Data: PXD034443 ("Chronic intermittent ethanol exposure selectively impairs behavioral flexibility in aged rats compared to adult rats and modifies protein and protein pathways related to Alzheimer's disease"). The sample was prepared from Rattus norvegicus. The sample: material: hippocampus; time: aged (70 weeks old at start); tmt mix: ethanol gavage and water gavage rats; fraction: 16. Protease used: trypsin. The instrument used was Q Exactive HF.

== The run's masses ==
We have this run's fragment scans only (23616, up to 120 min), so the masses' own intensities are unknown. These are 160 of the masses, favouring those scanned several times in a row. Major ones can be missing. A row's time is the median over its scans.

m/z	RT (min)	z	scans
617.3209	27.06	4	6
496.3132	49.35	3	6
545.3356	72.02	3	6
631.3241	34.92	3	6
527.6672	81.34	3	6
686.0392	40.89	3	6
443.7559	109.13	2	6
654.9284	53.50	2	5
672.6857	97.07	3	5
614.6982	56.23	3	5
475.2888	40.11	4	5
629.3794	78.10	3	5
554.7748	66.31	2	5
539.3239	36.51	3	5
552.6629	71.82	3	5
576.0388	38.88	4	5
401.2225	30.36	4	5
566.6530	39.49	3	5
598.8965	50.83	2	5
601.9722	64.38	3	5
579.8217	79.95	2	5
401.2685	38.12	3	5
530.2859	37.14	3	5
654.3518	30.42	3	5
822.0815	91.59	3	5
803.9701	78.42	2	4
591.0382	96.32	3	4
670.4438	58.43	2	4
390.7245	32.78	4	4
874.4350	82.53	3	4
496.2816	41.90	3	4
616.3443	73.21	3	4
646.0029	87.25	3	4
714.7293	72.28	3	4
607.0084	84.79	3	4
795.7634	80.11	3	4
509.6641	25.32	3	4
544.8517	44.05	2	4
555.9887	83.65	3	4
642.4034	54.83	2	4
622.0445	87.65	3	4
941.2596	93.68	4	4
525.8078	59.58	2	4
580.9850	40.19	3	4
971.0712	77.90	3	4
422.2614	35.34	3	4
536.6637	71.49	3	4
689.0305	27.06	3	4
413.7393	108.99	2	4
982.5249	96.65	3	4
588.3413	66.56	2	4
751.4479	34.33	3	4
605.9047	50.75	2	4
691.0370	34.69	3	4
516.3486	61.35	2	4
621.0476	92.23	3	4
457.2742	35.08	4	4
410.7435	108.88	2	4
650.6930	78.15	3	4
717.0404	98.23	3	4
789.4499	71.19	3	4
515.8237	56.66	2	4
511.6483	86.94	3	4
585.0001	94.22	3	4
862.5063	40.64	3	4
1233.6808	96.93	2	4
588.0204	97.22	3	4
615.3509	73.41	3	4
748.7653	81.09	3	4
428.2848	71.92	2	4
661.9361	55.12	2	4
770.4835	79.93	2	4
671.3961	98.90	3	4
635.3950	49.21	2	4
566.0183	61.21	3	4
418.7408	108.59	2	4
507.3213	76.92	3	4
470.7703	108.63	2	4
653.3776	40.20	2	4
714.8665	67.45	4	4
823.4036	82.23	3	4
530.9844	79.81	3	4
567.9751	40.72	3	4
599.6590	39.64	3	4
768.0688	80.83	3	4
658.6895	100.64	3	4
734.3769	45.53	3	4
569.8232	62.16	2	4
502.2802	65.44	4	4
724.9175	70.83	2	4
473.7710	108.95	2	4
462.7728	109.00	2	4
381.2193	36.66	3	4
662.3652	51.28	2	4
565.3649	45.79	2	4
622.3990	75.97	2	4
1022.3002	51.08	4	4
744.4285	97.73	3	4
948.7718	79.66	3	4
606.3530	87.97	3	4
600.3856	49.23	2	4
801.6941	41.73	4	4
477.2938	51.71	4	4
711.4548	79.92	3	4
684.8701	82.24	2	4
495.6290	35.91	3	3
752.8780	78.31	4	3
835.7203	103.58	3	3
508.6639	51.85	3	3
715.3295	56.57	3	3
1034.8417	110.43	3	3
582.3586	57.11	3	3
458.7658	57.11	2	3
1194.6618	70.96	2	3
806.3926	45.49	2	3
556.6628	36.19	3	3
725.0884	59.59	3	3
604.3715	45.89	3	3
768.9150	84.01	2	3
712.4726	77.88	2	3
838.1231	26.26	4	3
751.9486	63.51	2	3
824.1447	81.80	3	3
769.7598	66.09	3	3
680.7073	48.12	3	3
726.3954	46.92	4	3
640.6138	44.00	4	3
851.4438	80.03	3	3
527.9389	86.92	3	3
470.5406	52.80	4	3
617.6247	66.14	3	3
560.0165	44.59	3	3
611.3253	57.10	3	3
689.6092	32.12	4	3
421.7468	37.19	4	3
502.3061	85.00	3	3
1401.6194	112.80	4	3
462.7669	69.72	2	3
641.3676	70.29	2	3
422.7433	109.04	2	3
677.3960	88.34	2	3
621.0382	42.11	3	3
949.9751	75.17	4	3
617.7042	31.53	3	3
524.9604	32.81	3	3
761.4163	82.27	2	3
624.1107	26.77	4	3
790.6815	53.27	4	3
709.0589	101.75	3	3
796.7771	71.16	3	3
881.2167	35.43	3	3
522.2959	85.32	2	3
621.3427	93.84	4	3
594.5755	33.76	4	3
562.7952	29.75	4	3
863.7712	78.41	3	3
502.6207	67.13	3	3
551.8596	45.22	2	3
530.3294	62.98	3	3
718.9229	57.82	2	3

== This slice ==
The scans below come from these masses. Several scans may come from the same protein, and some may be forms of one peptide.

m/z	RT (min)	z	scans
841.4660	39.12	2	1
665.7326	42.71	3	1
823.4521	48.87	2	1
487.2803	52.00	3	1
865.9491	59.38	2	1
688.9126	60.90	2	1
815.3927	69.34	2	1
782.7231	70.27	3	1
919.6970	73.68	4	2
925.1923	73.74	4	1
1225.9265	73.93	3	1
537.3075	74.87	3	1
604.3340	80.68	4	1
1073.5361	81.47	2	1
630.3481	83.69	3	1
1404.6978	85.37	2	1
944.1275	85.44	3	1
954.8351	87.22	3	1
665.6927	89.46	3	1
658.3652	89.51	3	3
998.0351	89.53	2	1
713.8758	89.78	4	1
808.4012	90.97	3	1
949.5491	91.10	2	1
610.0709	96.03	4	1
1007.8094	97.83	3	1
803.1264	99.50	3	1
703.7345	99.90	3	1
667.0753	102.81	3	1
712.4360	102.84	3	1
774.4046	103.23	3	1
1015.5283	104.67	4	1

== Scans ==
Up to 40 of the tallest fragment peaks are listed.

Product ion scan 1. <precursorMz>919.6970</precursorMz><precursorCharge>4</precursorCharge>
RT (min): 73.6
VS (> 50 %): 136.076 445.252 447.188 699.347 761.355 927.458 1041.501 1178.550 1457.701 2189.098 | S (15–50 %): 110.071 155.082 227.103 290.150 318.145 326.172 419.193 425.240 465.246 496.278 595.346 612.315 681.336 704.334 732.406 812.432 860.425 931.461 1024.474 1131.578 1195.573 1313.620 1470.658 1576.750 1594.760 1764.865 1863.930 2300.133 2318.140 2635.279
Sequence: (+304.21)-C(+57.02)FSIDNPGYEPEVVAVHPGGDTVAVGGSDGNVR
Estimated confidence: 99%
Protein: WD repeat-containing protein 1 (Wdr1, Q5RKI0)
What each peak is:
445.25	y4
704.33	y7
761.36	y8
860.43	y9
931.46	y10
1131.58	y12
1457.70	y16
1594.76	y17
1764.87	y19
1863.93	y20
2189.10	y23
2318.14	y24
2635.28	y27
465.25	b1
612.32	b2
699.35	b3
812.43	b4
927.46	b5
1041.50	b6
1195.57	b8
1576.75	y17-H2O
2300.13	y24-H2O
681.34	b3-H2O
1024.47	b6-NH3
1178.55	b8-NH3
1470.66	b10-NH3
155.08	internal PG
227.10	internal EP
318.15	internal PGY
326.17	internal PEV
425.24	internal PEVV
447.19	internal PGYE
496.28	internal PEVVA
595.35	internal PEVVAV
110.07	imm. H
136.08	imm. Y

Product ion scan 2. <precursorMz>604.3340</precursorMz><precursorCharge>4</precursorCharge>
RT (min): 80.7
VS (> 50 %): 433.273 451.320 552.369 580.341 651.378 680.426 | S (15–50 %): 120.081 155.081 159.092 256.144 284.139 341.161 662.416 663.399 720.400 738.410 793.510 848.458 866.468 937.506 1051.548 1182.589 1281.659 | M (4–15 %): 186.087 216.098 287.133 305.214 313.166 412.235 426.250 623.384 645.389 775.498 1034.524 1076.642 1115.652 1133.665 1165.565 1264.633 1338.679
Sequence: (+304.21)-QFASQANMVGPWIQTK(+304.21)
Estimated confidence: 99%
Protein: Alpha-actinin-4 (Actn4, Q9QXQ0)
What each peak is:
451.32	y1
552.37	y2
680.43	y3
793.51	y4
1076.64	y6
1133.67	y7
433.27	b1
580.34	b2
651.38	b3
738.41	b4
866.47	b5
937.51	b6
1051.55	b7
1182.59	b8
1281.66	b9
1338.68	b10
662.42	y3-H2O
663.40	y3-NH3
775.50	y4-H2O
1115.65	y7-H2O
720.40	b4-H2O
848.46	b5-H2O
1034.52	b7-NH3
1165.57	b8-NH3
1264.63	b9-NH3
623.38	a3
155.08	internal GP
186.09	internal AN
216.10	internal SQ
256.14	internal PW-CO
284.14	internal PW
287.13	internal ASQ
341.16	internal GPW
120.08	imm. F
159.09	imm. W
305.21	whole tag

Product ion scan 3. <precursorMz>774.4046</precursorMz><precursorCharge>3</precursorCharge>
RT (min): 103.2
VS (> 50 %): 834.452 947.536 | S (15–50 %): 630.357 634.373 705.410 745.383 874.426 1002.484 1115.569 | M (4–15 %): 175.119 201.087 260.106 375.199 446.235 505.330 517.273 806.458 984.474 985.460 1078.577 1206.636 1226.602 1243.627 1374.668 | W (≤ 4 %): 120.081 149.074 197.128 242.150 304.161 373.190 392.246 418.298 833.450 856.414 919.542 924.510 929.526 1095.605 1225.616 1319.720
Sequence: (+304.21)-SLEAELMQLQEDLAAAER
Estimated confidence: 99%
Protein: Myosin-11 (Fragments) (Myh11, Q63862)
What each peak is:
175.12	y1
304.16	y2
375.20	y3
446.24	y4
517.27	y5
630.36	y6
745.38	y7
874.43	y8
1002.48	y9
1115.57	y10
1243.63	y11
1374.67	y12
392.25	b1
505.33	b2
634.37	b3
705.41	b4
834.45	b5
947.54	b6
1078.58	b7
1206.64	b8
1319.72	b9
856.41	y8-H2O
984.47	y9-H2O
985.46	y9-NH3
1225.62	y11-H2O
1226.60	y11-NH3
929.53	b6-H2O
806.46	a5
919.54	a6
201.09	internal EA
242.15	internal QL
260.11	internal MQ
373.19	internal LMQ

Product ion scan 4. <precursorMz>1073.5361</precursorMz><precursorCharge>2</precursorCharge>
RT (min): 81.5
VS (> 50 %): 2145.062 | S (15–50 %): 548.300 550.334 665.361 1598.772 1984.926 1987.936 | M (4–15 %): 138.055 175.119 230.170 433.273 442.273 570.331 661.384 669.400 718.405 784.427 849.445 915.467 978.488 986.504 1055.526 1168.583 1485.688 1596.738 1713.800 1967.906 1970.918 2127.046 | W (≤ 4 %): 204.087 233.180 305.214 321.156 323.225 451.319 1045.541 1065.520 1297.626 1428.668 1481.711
Sequence: (+304.21)-QDLGMESTSLDDVLYR
Estimated confidence: 99%
Protein: Leucine rich repeat containing 75A (Lrrc75a, A0ABK0MAP6)
What each peak is:
175.12	y1
550.33	y4
665.36	y5
1168.58	y10
1297.63	y11
1428.67	y12
1485.69	y13
1598.77	y14
1713.80	y15
433.27	b1
548.30	b2
661.38	b3
718.41	b4
849.45	b5
978.49	b6
1065.52	b7
1481.71	b11
1596.74	b12
321.16	y2-NH3
305.21	whole tag

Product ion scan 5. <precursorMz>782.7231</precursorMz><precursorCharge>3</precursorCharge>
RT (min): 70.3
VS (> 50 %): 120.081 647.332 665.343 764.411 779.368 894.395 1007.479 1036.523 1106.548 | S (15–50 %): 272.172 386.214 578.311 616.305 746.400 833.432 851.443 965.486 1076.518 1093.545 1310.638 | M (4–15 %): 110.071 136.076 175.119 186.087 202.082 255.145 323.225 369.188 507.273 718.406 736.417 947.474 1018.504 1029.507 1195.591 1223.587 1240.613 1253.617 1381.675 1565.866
Sequence: (+304.21)-SDASVSNAGFVIDYTENPR
Estimated confidence: 99%
Protein: CUB and Sushi multiple domains 2 (Csmd2, A0ABK0LJ80)
What each peak is:
175.12	y1
272.17	y2
386.21	y3
616.31	y5
779.37	y6
894.40	y7
1007.48	y8
1106.55	y9
1253.62	y10
1310.64	y11
1381.68	y12
507.27	b2
578.31	b3
665.34	b4
764.41	b5
851.44	b6
965.49	b7
1036.52	b8
1093.55	b9
1240.61	b10
255.15	y2-NH3
369.19	y3-NH3
647.33	b4-H2O
746.40	b5-H2O
833.43	b6-H2O
947.47	b7-H2O
1018.50	b8-H2O
1076.52	b9-NH3
1223.59	b10-NH3
736.42	a5
186.09	internal NA
202.08	internal SN
120.08	imm. F
136.08	imm. Y

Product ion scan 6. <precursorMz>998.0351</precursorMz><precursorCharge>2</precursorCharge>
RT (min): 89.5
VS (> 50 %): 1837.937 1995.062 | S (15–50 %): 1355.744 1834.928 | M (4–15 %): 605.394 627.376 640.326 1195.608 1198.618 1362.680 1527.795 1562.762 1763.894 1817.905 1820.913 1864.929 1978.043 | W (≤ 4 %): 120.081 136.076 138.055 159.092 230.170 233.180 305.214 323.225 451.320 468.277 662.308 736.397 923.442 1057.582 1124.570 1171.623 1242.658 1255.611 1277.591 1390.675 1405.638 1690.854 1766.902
Sequence: no reliable match

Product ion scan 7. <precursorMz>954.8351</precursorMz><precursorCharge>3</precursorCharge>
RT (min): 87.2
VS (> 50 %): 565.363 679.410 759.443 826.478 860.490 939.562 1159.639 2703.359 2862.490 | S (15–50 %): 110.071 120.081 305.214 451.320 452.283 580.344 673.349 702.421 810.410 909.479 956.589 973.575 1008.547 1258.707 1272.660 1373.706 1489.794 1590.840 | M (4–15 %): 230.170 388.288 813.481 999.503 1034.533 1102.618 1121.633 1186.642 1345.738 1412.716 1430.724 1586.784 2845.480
Sequence: (+304.21)-FGAVFLW(+31.99)DTGSSVGEITGHNK(+304.21)
Estimated confidence: 90%
Protein: WD repeat-containing protein 1 (Wdr1, Q5RKI0)
What each peak is:
451.32	y1
565.36	y2
702.42	y3
759.44	y4
860.49	y5
973.58	y6
1102.62	y7
1159.64	y8
1258.71	y9
1345.74	y10
1489.79	y12
1590.84	y13
452.28	b1
580.34	b3
679.41	b4
826.48	b5
939.56	b6
1272.66	b8
1373.71	b9
1430.72	b10
1412.72	b10-H2O
1586.78	b12-H2O
2862.49	prec
110.07	imm. H
120.08	imm. F
305.21	whole tag

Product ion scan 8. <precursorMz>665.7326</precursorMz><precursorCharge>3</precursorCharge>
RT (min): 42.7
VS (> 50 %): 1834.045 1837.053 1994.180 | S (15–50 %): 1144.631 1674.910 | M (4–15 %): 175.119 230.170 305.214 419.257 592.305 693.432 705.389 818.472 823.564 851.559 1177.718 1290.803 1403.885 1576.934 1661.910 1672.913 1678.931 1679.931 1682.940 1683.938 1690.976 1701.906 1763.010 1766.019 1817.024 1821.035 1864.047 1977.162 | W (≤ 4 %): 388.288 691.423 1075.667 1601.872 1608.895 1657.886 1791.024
Sequence: (+304.21)-NK(+304.21)PQTILGSSSVR
Estimated confidence: 99%
Protein: Rho guanine nucleotide exchange factor 28 (Arhgef28, P0C6P5)
What each peak is:
175.12	y1
592.31	y6
705.39	y7
818.47	y8
1144.63	y11
1576.93	y12
419.26	b1
851.56	b2
1177.72	b5
1290.80	b6
1403.89	b7
823.56	a2
305.21	whole tag

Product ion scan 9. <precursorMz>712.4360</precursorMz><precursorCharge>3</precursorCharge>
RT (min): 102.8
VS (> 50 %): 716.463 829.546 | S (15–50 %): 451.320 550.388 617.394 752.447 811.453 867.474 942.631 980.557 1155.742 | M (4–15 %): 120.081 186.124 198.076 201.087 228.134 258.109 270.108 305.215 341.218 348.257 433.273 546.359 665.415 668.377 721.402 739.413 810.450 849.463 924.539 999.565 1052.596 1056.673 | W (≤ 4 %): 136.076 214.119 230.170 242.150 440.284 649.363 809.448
Sequence: (+304.21)-QLAVLLNVLDSDVK(+304.21)
Estimated confidence: 99%
Protein: Dyslexia-associated protein KIAA0319 homolog (P0CI71)
What each peak is:
451.32	y1
550.39	y2
665.42	y3
752.45	y4
867.47	y5
980.56	y6
433.27	b1
546.36	b2
617.39	b3
716.46	b4
829.55	b5
942.63	b6
1056.67	b7
1155.74	b8
849.46	y5-H2O
186.12	internal NV-CO
214.12	internal NV
228.13	internal LN
341.22	internal LLN
440.28	internal VLLN
305.22	whole tag

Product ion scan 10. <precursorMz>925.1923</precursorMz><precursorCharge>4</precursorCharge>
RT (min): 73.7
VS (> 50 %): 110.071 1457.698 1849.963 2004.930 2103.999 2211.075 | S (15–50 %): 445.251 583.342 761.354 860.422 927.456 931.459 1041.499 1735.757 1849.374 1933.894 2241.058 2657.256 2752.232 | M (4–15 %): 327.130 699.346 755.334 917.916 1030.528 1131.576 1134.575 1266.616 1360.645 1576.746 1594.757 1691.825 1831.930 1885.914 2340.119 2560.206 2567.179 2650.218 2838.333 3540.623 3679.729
Compared with scan 1, the neutral mass is about 21.98 Da heavier. The peaks in common include that scan's b6, y4, y8, y9, y10, y12, y16 and y17. Shifted by that mass: scan 1's y23 to 2211.08, y24 to 2340.12, y27 to 2657.26.
Sequence: (+304.21)-C(+57.02)FSIDNPGYEPEVVAVHPGGDTVAVGGSDGNVR, carrying a sodium ion in place of a proton (+21.982 Da) at an undetermined site
Estimated confidence: 90%
Protein: WD repeat-containing protein 1 (Wdr1, Q5RKI0)
What each peak is:
445.25	y4
761.35	y8
860.42	y9
931.46	y10
1030.53	y11
1131.58	y12
1360.65	y15
1457.70	y16
1594.76	y17
2211.08	y23
2340.12	y24
2560.21	y26
2657.26	y27
699.35	b3
927.46	b5
1041.50	b6
1735.76	b12
1933.89	b14
2004.93	b15
2104.00	b16
2241.06	b17
2567.18	b21
2838.33	b24
1576.75	y17-H2O
2650.22	b22-H2O
1849.37	prec 2+
327.13	internal DNP
110.07	imm. H

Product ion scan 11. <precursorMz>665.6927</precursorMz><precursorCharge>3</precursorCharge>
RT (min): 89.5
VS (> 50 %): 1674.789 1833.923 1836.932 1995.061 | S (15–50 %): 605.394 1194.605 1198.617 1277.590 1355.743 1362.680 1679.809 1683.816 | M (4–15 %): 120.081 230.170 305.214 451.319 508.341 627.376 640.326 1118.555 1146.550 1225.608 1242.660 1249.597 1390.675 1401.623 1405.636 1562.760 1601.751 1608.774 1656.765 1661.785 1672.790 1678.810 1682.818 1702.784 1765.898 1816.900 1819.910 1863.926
Sequence: none found

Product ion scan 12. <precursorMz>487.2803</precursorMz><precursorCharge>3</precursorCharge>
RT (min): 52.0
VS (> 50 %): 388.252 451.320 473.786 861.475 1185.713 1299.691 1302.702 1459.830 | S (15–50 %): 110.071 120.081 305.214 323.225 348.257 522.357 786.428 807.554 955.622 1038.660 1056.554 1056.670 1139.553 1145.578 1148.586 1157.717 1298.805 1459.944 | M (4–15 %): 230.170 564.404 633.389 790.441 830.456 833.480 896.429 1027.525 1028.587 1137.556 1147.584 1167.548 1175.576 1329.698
Sequence: (+304.21)-VPEEDLK(+304.21) with a sodium ion in place of a proton (+21.982 Da) (unlocalised)
Estimated confidence: 40%
Other possibilities: none of these - 60%
Protein: T-complex protein 1 subunit eta (Cct7, A0A8I6AR12), if the peptide is right
What each peak is:
451.32	y1
564.40	y2
830.46	y4
1056.55	y6
896.43	b5
1459.83	prec
305.21	whole tag

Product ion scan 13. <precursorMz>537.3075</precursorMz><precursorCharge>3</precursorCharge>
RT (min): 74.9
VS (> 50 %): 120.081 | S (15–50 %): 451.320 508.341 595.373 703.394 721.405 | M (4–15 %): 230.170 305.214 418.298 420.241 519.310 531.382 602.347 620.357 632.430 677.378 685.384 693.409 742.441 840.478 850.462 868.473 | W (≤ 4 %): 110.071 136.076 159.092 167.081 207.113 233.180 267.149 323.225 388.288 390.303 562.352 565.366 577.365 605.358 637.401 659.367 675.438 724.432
Sequence: (+304.21)-DVTTFFSGK(+304.21)
Estimated confidence: 99%
Protein: ADP-ribosylation factor GTPase-activating protein 1 (Arfgap1, Q62848)
What each peak is:
451.32	y1
508.34	y2
595.37	y3
742.44	y4
420.24	b1
519.31	b2
620.36	b3
721.41	b4
868.47	b5
577.37	y3-H2O
724.43	y4-H2O
602.35	b3-H2O
703.39	b4-H2O
850.46	b5-H2O
693.41	a4
840.48	a5
120.08	imm. F
305.21	whole tag

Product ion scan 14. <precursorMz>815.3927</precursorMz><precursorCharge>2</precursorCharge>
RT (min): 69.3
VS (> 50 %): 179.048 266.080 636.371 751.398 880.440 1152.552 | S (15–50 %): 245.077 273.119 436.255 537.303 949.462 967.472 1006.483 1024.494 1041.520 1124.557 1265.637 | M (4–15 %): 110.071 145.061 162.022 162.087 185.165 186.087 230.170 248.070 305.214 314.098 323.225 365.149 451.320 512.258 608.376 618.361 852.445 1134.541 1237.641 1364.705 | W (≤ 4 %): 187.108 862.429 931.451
Sequence: (+304.21)-MTVDESGQLVSC(+57.02)
Estimated confidence: 99%
Protein: WD repeat-containing protein 1 (Wdr1, Q5RKI0)
What each peak is:
179.05	y1
266.08	y2
365.15	y3
436.26	b1
537.30	b2
636.37	b3
751.40	b4
880.44	b5
967.47	b6
1024.49	b7
1152.55	b8
1265.64	b9
1364.71	b10
248.07	y2-H2O
618.36	b3-H2O
862.43	b5-H2O
949.46	b6-H2O
1006.48	b7-H2O
1134.54	b8-H2O
608.38	a3
852.45	a5
1124.56	a8
1237.64	a9
145.06	internal SG
186.09	internal GQ
187.11	internal VS
245.08	internal DE
273.12	internal SGQ
305.21	whole tag

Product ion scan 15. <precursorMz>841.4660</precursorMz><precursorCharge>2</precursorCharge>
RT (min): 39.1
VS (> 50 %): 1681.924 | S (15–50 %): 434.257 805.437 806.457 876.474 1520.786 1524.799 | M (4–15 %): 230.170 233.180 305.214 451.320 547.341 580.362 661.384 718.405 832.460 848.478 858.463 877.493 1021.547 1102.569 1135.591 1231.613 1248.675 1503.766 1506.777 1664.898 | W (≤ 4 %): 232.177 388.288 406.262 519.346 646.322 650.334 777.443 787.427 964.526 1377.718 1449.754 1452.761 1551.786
Sequence: (+304.21)-ELNGSAPEEK(+304.21)
Estimated confidence: 99%
Protein: Phospholipase A-2-activating protein (Plaa, P54319)
What each peak is:
451.32	y1
580.36	y2
806.46	y4
877.49	y5
964.53	y6
1021.55	y7
1135.59	y8
1248.68	y9
434.26	b1
547.34	b2
661.38	b3
718.41	b4
805.44	b5
876.47	b6
1102.57	b8
1231.61	b9
787.43	b5-H2O
858.46	b6-H2O
406.26	a1
519.35	a2
777.44	a5
848.48	a6
832.46	prec-H2O 2+
1681.92	prec
305.21	whole tag

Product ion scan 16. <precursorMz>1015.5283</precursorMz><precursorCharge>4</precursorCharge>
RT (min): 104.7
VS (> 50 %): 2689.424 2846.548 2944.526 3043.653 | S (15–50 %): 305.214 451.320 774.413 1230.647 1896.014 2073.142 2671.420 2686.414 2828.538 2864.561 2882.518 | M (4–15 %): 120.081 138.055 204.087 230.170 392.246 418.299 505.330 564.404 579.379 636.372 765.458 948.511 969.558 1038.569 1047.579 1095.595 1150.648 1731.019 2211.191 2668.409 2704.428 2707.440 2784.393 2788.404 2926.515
Sequence: (+304.21)-IW(+15.99)DVNVNSVVSTFPMGSNVLDQQLGC(+57.02)LWQK(+304.21)
Estimated confidence: 35%
Other possibilities: none of these - 65%
Protein: WD repeat-containing protein 1 (Wdr1, Q5RKI0), if the peptide is right
What each peak is:
451.32	y1
579.38	y2
765.46	y3
1038.57	y5
1095.60	y6
418.30	b1
948.51	b5
1047.58	b6
1230.65	b8-H2O
120.08	imm. F
305.21	whole tag

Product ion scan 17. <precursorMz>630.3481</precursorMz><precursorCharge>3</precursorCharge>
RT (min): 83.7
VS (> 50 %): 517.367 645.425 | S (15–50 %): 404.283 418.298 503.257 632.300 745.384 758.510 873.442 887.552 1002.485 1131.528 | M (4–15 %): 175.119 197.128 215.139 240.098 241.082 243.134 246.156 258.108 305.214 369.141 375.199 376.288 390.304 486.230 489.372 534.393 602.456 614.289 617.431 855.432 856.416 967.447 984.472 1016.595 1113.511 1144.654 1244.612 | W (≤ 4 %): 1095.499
Sequence: (+304.21)-IVQLEEQIEQEAR
Estimated confidence: 99%
Protein: Myosin-11 (Fragments) (Myh11, Q63862)
What each peak is:
175.12	y1
246.16	y2
375.20	y3
503.26	y4
632.30	y5
745.38	y6
873.44	y7
1002.49	y8
1131.53	y9
1244.61	y10
418.30	b1
517.37	b2
645.43	b3
758.51	b4
887.55	b5
1016.60	b6
1144.65	b7
486.23	y4-NH3
614.29	y5-H2O
855.43	y7-H2O
856.42	y7-NH3
984.47	y8-H2O
1113.51	y9-H2O
390.30	a1
489.37	a2
617.43	a3
215.14	internal LE-CO
240.10	internal EQ-H2O
243.13	internal LE
258.11	internal EQ
305.21	whole tag

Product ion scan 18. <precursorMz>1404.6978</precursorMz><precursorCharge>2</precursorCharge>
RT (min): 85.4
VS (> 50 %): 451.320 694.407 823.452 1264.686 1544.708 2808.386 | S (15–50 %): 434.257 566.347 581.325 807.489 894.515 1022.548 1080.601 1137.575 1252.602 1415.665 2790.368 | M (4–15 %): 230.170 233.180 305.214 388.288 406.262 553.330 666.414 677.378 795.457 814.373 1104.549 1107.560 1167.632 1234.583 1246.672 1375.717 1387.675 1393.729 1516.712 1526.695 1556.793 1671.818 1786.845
Sequence: (+304.21)-EFLEAQDDYEPSWSLQDK(+304.21)
Estimated confidence: 99%
Protein: ADP-ribosylation factor GTPase-activating protein 1 (Arfgap1, Q62848)
What each peak is:
451.32	y1
566.35	y2
807.49	y4
894.52	y5
1080.60	y6
1167.63	y7
1264.69	y8
1393.73	y9
1556.79	y10
1671.82	y11
1786.85	y12
434.26	b1
581.33	b2
694.41	b3
823.45	b4
1022.55	b6
1137.58	b7
1252.60	b8
1415.67	b9
1544.71	b10
677.38	y3-NH3
1246.67	y8-H2O
1375.72	y9-H2O
1234.58	b8-H2O
1526.70	b10-H2O
406.26	a1
553.33	a2
666.41	a3
795.46	a4
1387.68	a9
1516.71	a10
2808.39	prec
305.21	whole tag

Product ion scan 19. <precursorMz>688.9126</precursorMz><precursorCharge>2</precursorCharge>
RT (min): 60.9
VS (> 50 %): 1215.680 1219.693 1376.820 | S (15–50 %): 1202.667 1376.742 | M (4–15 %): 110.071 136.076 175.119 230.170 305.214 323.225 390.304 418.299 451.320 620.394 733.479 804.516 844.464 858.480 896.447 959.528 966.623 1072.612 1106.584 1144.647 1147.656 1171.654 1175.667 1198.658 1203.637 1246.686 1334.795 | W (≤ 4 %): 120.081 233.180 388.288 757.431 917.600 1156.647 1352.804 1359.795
Sequence: (+304.21)-LTTLALNGNR
Estimated confidence: 90%
Protein: Leucine rich repeat containing 75A (Lrrc75a, A0ABK0MAP6)
What each peak is:
175.12	y1
757.43	y7
858.48	y8
959.53	y9
418.30	b1
620.39	b3
733.48	b4
804.52	b5
917.60	b6
390.30	a1
1376.82	prec
305.21	whole tag

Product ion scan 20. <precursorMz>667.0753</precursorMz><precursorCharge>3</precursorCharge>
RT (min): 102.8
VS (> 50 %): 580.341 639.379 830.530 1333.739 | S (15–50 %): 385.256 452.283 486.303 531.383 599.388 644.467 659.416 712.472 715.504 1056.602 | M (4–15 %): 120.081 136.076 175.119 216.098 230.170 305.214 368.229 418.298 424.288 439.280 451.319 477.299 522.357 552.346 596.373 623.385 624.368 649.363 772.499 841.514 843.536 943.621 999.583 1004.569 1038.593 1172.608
Sequence: (+304.21)-LLLADLGGTELLTPLR
Estimated confidence: 99%
Protein: von Willebrand factor A domain-containing protein 5A (Vwa5al1, D4A1U8)
What each peak is:
175.12	y1
385.26	y3
486.30	y4
599.39	y5
712.47	y6
841.51	y7
999.58	y9
1056.60	y10
418.30	b1
531.38	b2
644.47	b3
715.50	b4
830.53	b5
943.62	b6
368.23	y3-NH3
1038.59	y10-H2O
216.10	internal GGT
305.21	whole tag

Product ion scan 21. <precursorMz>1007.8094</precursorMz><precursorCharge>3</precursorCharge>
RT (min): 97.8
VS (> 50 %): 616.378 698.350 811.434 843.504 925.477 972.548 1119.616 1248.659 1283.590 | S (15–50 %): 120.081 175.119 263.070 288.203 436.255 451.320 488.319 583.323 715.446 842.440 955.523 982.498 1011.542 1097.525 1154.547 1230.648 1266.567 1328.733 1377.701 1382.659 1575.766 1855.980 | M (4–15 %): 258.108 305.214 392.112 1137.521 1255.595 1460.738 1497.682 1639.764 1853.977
Sequence: (+304.21)-MFDLNGDGEVDM(+15.99)EEFEQVQSIIR
Estimated confidence: 99%
Protein: Calcium uptake protein 1, mitochondrial (Micu1, Q6P6Q9)
What each peak is:
175.12	y1
288.20	y2
488.32	y4
616.38	y5
715.45	y6
843.50	y7
972.55	y8
1119.62	y9
1248.66	y10
1377.70	y11
1639.76	y13
436.26	b1
583.32	b2
698.35	b3
811.43	b4
925.48	b5
982.50	b6
1097.53	b7
1154.55	b8
1283.59	b9
1382.66	b10
1497.68	b11
955.52	y8-NH3
1230.65	y10-H2O
1460.74	y12-CH4SO
1575.77	y13-CH4SO
1137.52	b8-NH3
1266.57	b9-NH3
1255.60	a9
258.11	internal EQ
263.07	internal DM(+15.99)
392.11	internal DM(+15.99)E
120.08	imm. F
305.21	whole tag

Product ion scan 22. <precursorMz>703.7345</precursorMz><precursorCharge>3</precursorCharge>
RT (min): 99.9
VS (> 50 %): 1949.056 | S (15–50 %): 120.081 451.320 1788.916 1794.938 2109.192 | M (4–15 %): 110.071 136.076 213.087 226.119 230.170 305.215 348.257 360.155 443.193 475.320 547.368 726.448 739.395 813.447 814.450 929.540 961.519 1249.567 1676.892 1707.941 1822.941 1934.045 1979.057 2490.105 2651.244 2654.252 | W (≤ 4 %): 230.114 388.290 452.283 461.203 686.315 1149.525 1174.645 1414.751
Sequence: (+304.21)-FLQLESLQELMK(+304.21) plus a sodium ion in place of a proton (+21.982 Da), site not determined
Estimated confidence: 40%
Other possibilities: none of these - 60%
Protein: Golgi brefeldin A resistant guanine nucleotide exchange factor 1 (Gbf1, F1M8X9), if the peptide is right
What each peak is:
451.32	y1
1174.65	y7
452.28	b1
1414.75	b9
2109.19	prec
120.08	imm. F
305.22	whole tag

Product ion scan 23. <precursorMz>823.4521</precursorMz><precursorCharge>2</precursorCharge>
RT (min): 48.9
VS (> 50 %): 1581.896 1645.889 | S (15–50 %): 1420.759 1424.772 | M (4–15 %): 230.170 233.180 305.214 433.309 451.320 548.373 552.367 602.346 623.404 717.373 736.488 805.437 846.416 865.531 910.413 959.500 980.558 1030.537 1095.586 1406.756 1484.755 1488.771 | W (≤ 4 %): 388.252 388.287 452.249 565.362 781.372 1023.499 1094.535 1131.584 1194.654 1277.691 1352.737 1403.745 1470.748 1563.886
Sequence: (+304.21)-M(+15.99)VDDELATK(+304.21)
Estimated confidence: 99%
Protein: Ac1164 (Pdhx, Q7TQ85)
What each peak is:
451.32	y1
552.37	y2
623.40	y3
736.49	y4
865.53	y5
980.56	y6
1095.59	y7
1194.65	y8
452.25	b1
781.37	b4
910.41	b5
1023.50	b6
1094.54	b7
433.31	y1-H2O
602.35	b3-CH4SO
717.37	b4-CH4SO
846.42	b5-CH4SO
959.50	b6-CH4SO
1030.54	b7-CH4SO
1131.58	b8-CH4SO
1645.89	prec
305.21	whole tag

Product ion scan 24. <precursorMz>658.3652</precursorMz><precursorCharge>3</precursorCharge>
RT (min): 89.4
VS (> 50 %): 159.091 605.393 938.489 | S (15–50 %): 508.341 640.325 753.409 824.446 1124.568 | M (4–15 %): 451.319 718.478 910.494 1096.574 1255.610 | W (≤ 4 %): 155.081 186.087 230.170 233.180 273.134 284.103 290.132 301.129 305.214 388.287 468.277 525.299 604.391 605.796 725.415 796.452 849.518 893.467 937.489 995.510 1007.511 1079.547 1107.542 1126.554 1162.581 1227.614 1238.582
Sequence: (+304.21)-YGDLANWMIPGK(+304.21)
Estimated confidence: 99%
Protein: Succinyl-CoA:3-ketoacid coenzyme A transferase 1, mitochondrial (Oxct1, B2GV06)
What each peak is:
451.32	y1
508.34	y2
605.39	y3
718.48	y4
849.52	y5
468.28	b1
525.30	b2
640.33	b3
753.41	b4
824.45	b5
938.49	b6
1124.57	b7
1255.61	b8
1107.54	b7-NH3
1238.58	b8-NH3
725.42	a4
796.45	a5
910.49	a6
1096.57	a7
1227.61	a8
155.08	internal PG
186.09	internal AN
273.13	internal NW-CO
301.13	internal NW
159.09	imm. W
305.21	whole tag

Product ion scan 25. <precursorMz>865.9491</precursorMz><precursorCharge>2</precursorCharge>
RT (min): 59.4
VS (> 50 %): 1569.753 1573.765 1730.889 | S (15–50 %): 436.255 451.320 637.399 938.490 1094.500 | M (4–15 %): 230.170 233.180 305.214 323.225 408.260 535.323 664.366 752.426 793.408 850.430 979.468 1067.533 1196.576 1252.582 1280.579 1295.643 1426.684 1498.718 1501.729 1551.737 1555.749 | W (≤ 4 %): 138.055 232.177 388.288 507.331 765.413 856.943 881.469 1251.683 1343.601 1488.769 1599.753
Sequence: (+304.21)-MVEEGEDWK(+304.21)
Estimated confidence: 99%
Protein: Ac1164 (Pdhx, Q7TQ85)
What each peak is:
451.32	y1
637.40	y2
752.43	y3
881.47	y4
938.49	y5
1067.53	y6
1196.58	y7
1295.64	y8
436.26	b1
535.32	b2
664.37	b3
793.41	b4
850.43	b5
979.47	b6
1094.50	b7
1280.58	b8
408.26	a1
507.33	a2
765.41	a4
1252.58	a8
856.94	prec-H2O 2+
1730.89	prec
305.21	whole tag

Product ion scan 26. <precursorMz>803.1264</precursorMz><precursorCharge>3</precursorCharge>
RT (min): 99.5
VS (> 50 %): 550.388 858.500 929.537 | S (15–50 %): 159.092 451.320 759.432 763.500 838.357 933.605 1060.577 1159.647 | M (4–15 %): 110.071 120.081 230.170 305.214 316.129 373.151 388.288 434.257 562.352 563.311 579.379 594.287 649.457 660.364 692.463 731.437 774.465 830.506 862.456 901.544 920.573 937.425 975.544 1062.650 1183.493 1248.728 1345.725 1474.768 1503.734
Sequence: (+304.21)-NSGPVVAMVWEGLNVVK(+304.21)
Estimated confidence: 99%
Protein: Nucleoside diphosphate kinase B (Nme2, P19804)
What each peak is:
451.32	y1
550.39	y2
649.46	y3
763.50	y4
933.61	y6
1062.65	y7
1248.73	y8
563.31	b3
660.36	b4
759.43	b5
858.50	b6
929.54	b7
1060.58	b8
1159.65	b9
1345.73	b10
1474.77	b11
731.44	a5
830.51	a6
901.54	a7
316.13	internal WE
373.15	internal WEG
159.09	imm. W
305.21	whole tag

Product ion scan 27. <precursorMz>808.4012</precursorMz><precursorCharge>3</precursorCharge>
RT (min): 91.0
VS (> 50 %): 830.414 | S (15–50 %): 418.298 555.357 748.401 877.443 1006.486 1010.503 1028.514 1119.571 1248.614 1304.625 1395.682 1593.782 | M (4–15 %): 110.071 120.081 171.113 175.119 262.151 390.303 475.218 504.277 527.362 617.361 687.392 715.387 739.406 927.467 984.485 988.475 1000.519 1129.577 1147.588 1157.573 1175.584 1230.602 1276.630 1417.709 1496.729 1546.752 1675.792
Sequence: (+304.21)-LHC(+57.02)DPTFELEEMILESR
Estimated confidence: 99%
Protein: Serine/threonine-protein kinase 32C (Stk32c, D4A3D9)
What each peak is:
175.12	y1
262.15	y2
504.28	y4
617.36	y5
748.40	y6
877.44	y7
1006.49	y8
1119.57	y9
1248.61	y10
1395.68	y11
1496.73	y12
1593.78	y13
418.30	b1
555.36	b2
715.39	b3
830.41	b4
927.47	b5
1028.51	b6
1175.58	b7
1304.63	b8
1417.71	b9
1546.75	b10
1675.79	b11
988.48	y8-H2O
1230.60	y10-H2O
1010.50	b6-H2O
1157.57	b7-H2O
390.30	a1
527.36	a2
687.39	a3
1000.52	a6
1147.59	a7
1276.63	a8
475.22	internal PTFE
110.07	imm. H
120.08	imm. F

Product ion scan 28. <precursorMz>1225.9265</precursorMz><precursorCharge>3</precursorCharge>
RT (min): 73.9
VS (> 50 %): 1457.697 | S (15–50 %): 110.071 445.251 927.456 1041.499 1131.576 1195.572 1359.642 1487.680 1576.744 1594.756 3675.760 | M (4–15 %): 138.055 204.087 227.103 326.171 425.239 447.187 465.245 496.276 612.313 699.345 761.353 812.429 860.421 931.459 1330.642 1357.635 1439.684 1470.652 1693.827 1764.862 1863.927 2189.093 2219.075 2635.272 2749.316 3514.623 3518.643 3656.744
The same neutral mass as scan 1, in a different charge state and at about the same time. Recurring here: scan 1's y10, y12, y16, y17, y19, y20, y23 and y27.
Sequence: (+304.21)-C(+57.02)FSIDNPGYEPEVVAVHPGGDTVAVGGSDGNVR
Estimated confidence: 99%
Protein: WD repeat-containing protein 1 (Wdr1, Q5RKI0)
What each peak is:
445.25	y4
761.35	y8
860.42	y9
931.46	y10
1131.58	y12
1457.70	y16
1594.76	y17
1693.83	y18
1764.86	y19
1863.93	y20
2189.09	y23
2635.27	y27
2749.32	y28
465.25	b1
612.31	b2
699.35	b3
812.43	b4
927.46	b5
1041.50	b6
1195.57	b8
1487.68	b10
2219.08	b17
1439.68	y16-H2O
1576.74	y17-H2O
1470.65	b10-NH3
3675.76	prec
227.10	internal EP
326.17	internal PEV
425.24	internal PEVV
447.19	internal PGYE
496.28	internal PEVVA
110.07	imm. H

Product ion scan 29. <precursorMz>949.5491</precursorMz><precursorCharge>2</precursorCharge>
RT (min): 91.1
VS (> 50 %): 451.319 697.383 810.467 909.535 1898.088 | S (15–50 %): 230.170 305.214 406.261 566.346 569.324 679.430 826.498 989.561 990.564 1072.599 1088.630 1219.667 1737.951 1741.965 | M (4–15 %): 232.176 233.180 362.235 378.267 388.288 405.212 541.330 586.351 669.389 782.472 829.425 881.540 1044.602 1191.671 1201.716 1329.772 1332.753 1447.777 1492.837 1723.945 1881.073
Sequence: (+304.21)-TYQLVYFLDK(+304.21)
Estimated confidence: 99%
Protein: Aminopeptidase B (Rnpep, O09175)
What each peak is:
451.32	y1
566.35	y2
679.43	y3
826.50	y4
989.56	y5
1088.63	y6
1201.72	y7
1329.77	y8
1492.84	y9
406.26	b1
569.32	b2
697.38	b3
810.47	b4
909.54	b5
1072.60	b6
1219.67	b7
1332.75	b8
1447.78	b9
378.27	a1
541.33	a2
669.39	a3
782.47	a4
881.54	a5
1044.60	a6
1191.67	a7
1898.09	prec
405.21	internal YQL
305.21	whole tag
990.56	y5 13C

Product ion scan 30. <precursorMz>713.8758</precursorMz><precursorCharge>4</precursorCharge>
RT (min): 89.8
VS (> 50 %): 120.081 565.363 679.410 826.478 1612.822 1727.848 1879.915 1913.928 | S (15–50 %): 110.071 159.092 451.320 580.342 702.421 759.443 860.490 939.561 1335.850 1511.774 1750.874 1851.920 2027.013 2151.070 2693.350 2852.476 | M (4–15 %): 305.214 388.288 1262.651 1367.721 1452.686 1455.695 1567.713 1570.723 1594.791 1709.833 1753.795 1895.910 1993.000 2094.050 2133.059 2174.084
Sequence: no peptide assigned

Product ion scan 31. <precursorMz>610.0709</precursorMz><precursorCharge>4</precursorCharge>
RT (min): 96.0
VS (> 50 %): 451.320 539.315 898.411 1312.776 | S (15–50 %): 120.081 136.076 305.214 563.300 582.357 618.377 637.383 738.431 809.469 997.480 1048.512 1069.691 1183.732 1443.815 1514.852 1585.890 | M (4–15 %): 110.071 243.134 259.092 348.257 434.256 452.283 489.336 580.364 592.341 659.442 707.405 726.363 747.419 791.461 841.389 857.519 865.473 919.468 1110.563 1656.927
Sequence: (+304.21)-EEYN(+0.98)GVIEEFLATGEK(+304.21)
Estimated confidence: 99%
Protein: Aminopeptidase B (Rnpep, O09175)
What each peak is:
451.32	y1
580.36	y2
637.38	y3
738.43	y4
809.47	y5
434.26	b1
563.30	b2
726.36	b3
841.39	b4
898.41	b5
997.48	b6
1110.56	b7
791.46	y5-H2O
243.13	internal IE
259.09	internal EE
120.08	imm. F
136.08	imm. Y
305.21	whole tag

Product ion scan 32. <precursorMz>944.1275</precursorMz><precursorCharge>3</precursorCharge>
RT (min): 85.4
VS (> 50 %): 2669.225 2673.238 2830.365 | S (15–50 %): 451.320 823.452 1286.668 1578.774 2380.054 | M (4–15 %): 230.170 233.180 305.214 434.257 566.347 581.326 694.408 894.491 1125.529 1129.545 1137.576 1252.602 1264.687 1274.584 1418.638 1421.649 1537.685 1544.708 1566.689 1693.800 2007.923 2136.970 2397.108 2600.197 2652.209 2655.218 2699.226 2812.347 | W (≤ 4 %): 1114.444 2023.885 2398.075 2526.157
Against scan 18, the neutral mass is about 21.98 Da heavier. Recurring here: that scan's b2, b3, b4, b7, b8, y1, y2 and y8. Moved by the same mass: scan 18's b10 to 1566.69, y10 to 1578.77, y11 to 1693.80.
Sequence: (+304.21)-EFLEAQDDYEPSWSLQDK(+304.21) and a sodium ion in place of a proton (+21.982 Da), position not fixed by the fragments
Estimated confidence: 90%
Protein: ADP-ribosylation factor GTPase-activating protein 1 (Arfgap1, Q62848)
What each peak is:
451.32	y1
566.35	y2
1264.69	y8
1578.77	y10
1693.80	y11
2007.92	y14
1125.53	y16 2+
2397.11	y17
434.26	b1
581.33	b2
694.41	b3
823.45	b4
894.49	b5
1137.58	b7
1252.60	b8
1566.69	b10
2023.89	b14
2136.97	b15
2380.05	b17
2830.37	prec
305.21	whole tag

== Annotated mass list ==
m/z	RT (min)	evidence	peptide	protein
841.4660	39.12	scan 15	(+304.21)-ELNGSAPEEK(+304.21)	Plaa
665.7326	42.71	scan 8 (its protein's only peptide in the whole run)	(+304.21)-NK(+304.21)PQTILGSSSVR	Arhgef28 (rests on one peptide)
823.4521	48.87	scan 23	(+304.21)-M(+15.99)VDDELATK(+304.21)	Pdhx
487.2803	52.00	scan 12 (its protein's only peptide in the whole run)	(+304.21)-VPEEDLK(+304.21) with a sodium ion in place of a proton (+21.982 Da); the site is not settled (only a guess)	Cct7, if the peptide is right (rests on one peptide)
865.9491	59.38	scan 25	(+304.21)-MVEEGEDWK(+304.21)	Pdhx
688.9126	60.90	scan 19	(+304.21)-LTTLALNGNR	Lrrc75a
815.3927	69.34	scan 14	(+304.21)-MTVDESGQLVSC(+57.02)	Wdr1
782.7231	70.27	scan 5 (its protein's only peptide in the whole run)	(+304.21)-SDASVSNAGFVIDYTENPR	Csmd2 (rests on one peptide)
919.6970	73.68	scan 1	(+304.21)-C(+57.02)FSIDNPGYEPEVVAVHPGGDTVAVGGSDGNVR	Wdr1
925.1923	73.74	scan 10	(+304.21)-C(+57.02)FSIDNPGYEPEVVAVHPGGDTVAVGGSDGNVR, carrying a sodium ion in place of a proton (+21.982 Da) at an undetermined site	Wdr1
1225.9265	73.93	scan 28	(+304.21)-C(+57.02)FSIDNPGYEPEVVAVHPGGDTVAVGGSDGNVR	Wdr1
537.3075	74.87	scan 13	(+304.21)-DVTTFFSGK(+304.21)	Arfgap1
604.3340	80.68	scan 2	(+304.21)-QFASQANMVGPWIQTK(+304.21)	Actn4
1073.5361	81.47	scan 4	(+304.21)-QDLGMESTSLDDVLYR	Lrrc75a
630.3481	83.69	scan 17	(+304.21)-IVQLEEQIEQEAR	Myh11
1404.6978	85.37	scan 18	(+304.21)-EFLEAQDDYEPSWSLQDK(+304.21)	Arfgap1
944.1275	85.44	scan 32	(+304.21)-EFLEAQDDYEPSWSLQDK(+304.21) + a sodium ion in place of a proton (+21.982 Da) (site open)	Arfgap1
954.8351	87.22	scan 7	(+304.21)-FGAVFLW(+31.99)DTGSSVGEITGHNK(+304.21)	Wdr1
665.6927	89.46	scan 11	unknown	-
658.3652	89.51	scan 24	(+304.21)-YGDLANWMIPGK(+304.21)	Oxct1
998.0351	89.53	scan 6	unknown	-
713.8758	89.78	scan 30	unknown	-
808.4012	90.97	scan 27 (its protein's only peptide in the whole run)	(+304.21)-LHC(+57.02)DPTFELEEMILESR	Stk32c (rests on one peptide)
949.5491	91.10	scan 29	(+304.21)-TYQLVYFLDK(+304.21)	Rnpep
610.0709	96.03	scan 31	(+304.21)-EEYN(+0.98)GVIEEFLATGEK(+304.21)	Rnpep
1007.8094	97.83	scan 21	(+304.21)-MFDLNGDGEVDM(+15.99)EEFEQVQSIIR	Micu1
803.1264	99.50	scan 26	(+304.21)-NSGPVVAMVWEGLNVVK(+304.21)	Nme2
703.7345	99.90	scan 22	(+304.21)-FLQLESLQELMK(+304.21) with a sodium ion in place of a proton (+21.982 Da) (unlocalised) (only a guess)	Gbf1, if the peptide is right
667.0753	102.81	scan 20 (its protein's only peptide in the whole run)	(+304.21)-LLLADLGGTELLTPLR	Vwa5al1 (rests on one peptide)
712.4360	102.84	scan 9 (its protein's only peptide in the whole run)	(+304.21)-QLAVLLNVLDSDVK(+304.21)	Dyslexia-associated protein KIAA0319 homolog (P0CI71) (rests on one peptide)
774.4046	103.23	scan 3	(+304.21)-SLEAELMQLQEDLAAAER	Myh11
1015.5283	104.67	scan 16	(+304.21)-IW(+15.99)DVNVNSVVSTFPMGSNVLDQQLGC(+57.02)LWQK(+304.21) (only a guess)	Wdr1, if the peptide is right

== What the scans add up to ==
- Scans 1, 7, 10, 14 and 28: 3 peptides of WD repeat-containing protein 1 (Wdr1, Q5RKI0). These scans cover residues 127-147, 371-382 and 438-470 of its 606 residues. Scan 16 may belong here too.
- Scans 3 and 17: 2 peptides of Myosin-11 (Fragments) (Myh11, Q63862). These scans cover residues 1039-1056 and 1178-1190 of its 1327 residues.
- Scans 4 and 19: 2 peptides of Leucine rich repeat containing 75A (Lrrc75a, A0ABK0MAP6). These scans cover residues 82-97 and 232-241 of its 338 residues.
- Scans 13, 18 and 32: 2 peptides of ADP-ribosylation factor GTPase-activating protein 1 (Arfgap1, Q62848). These scans cover residues 85-102 and 289-297 of its 415 residues.
- Scans 23 and 25: 2 peptides of Ac1164 (Pdhx, Q7TQ85). These scans cover residues 19-27 and 515-523 of its 539 residues.
- Scans 29 and 31: 2 peptides of Aminopeptidase B (Rnpep, O09175). These scans cover residues 261-276 and 532-541 of its 650 residues.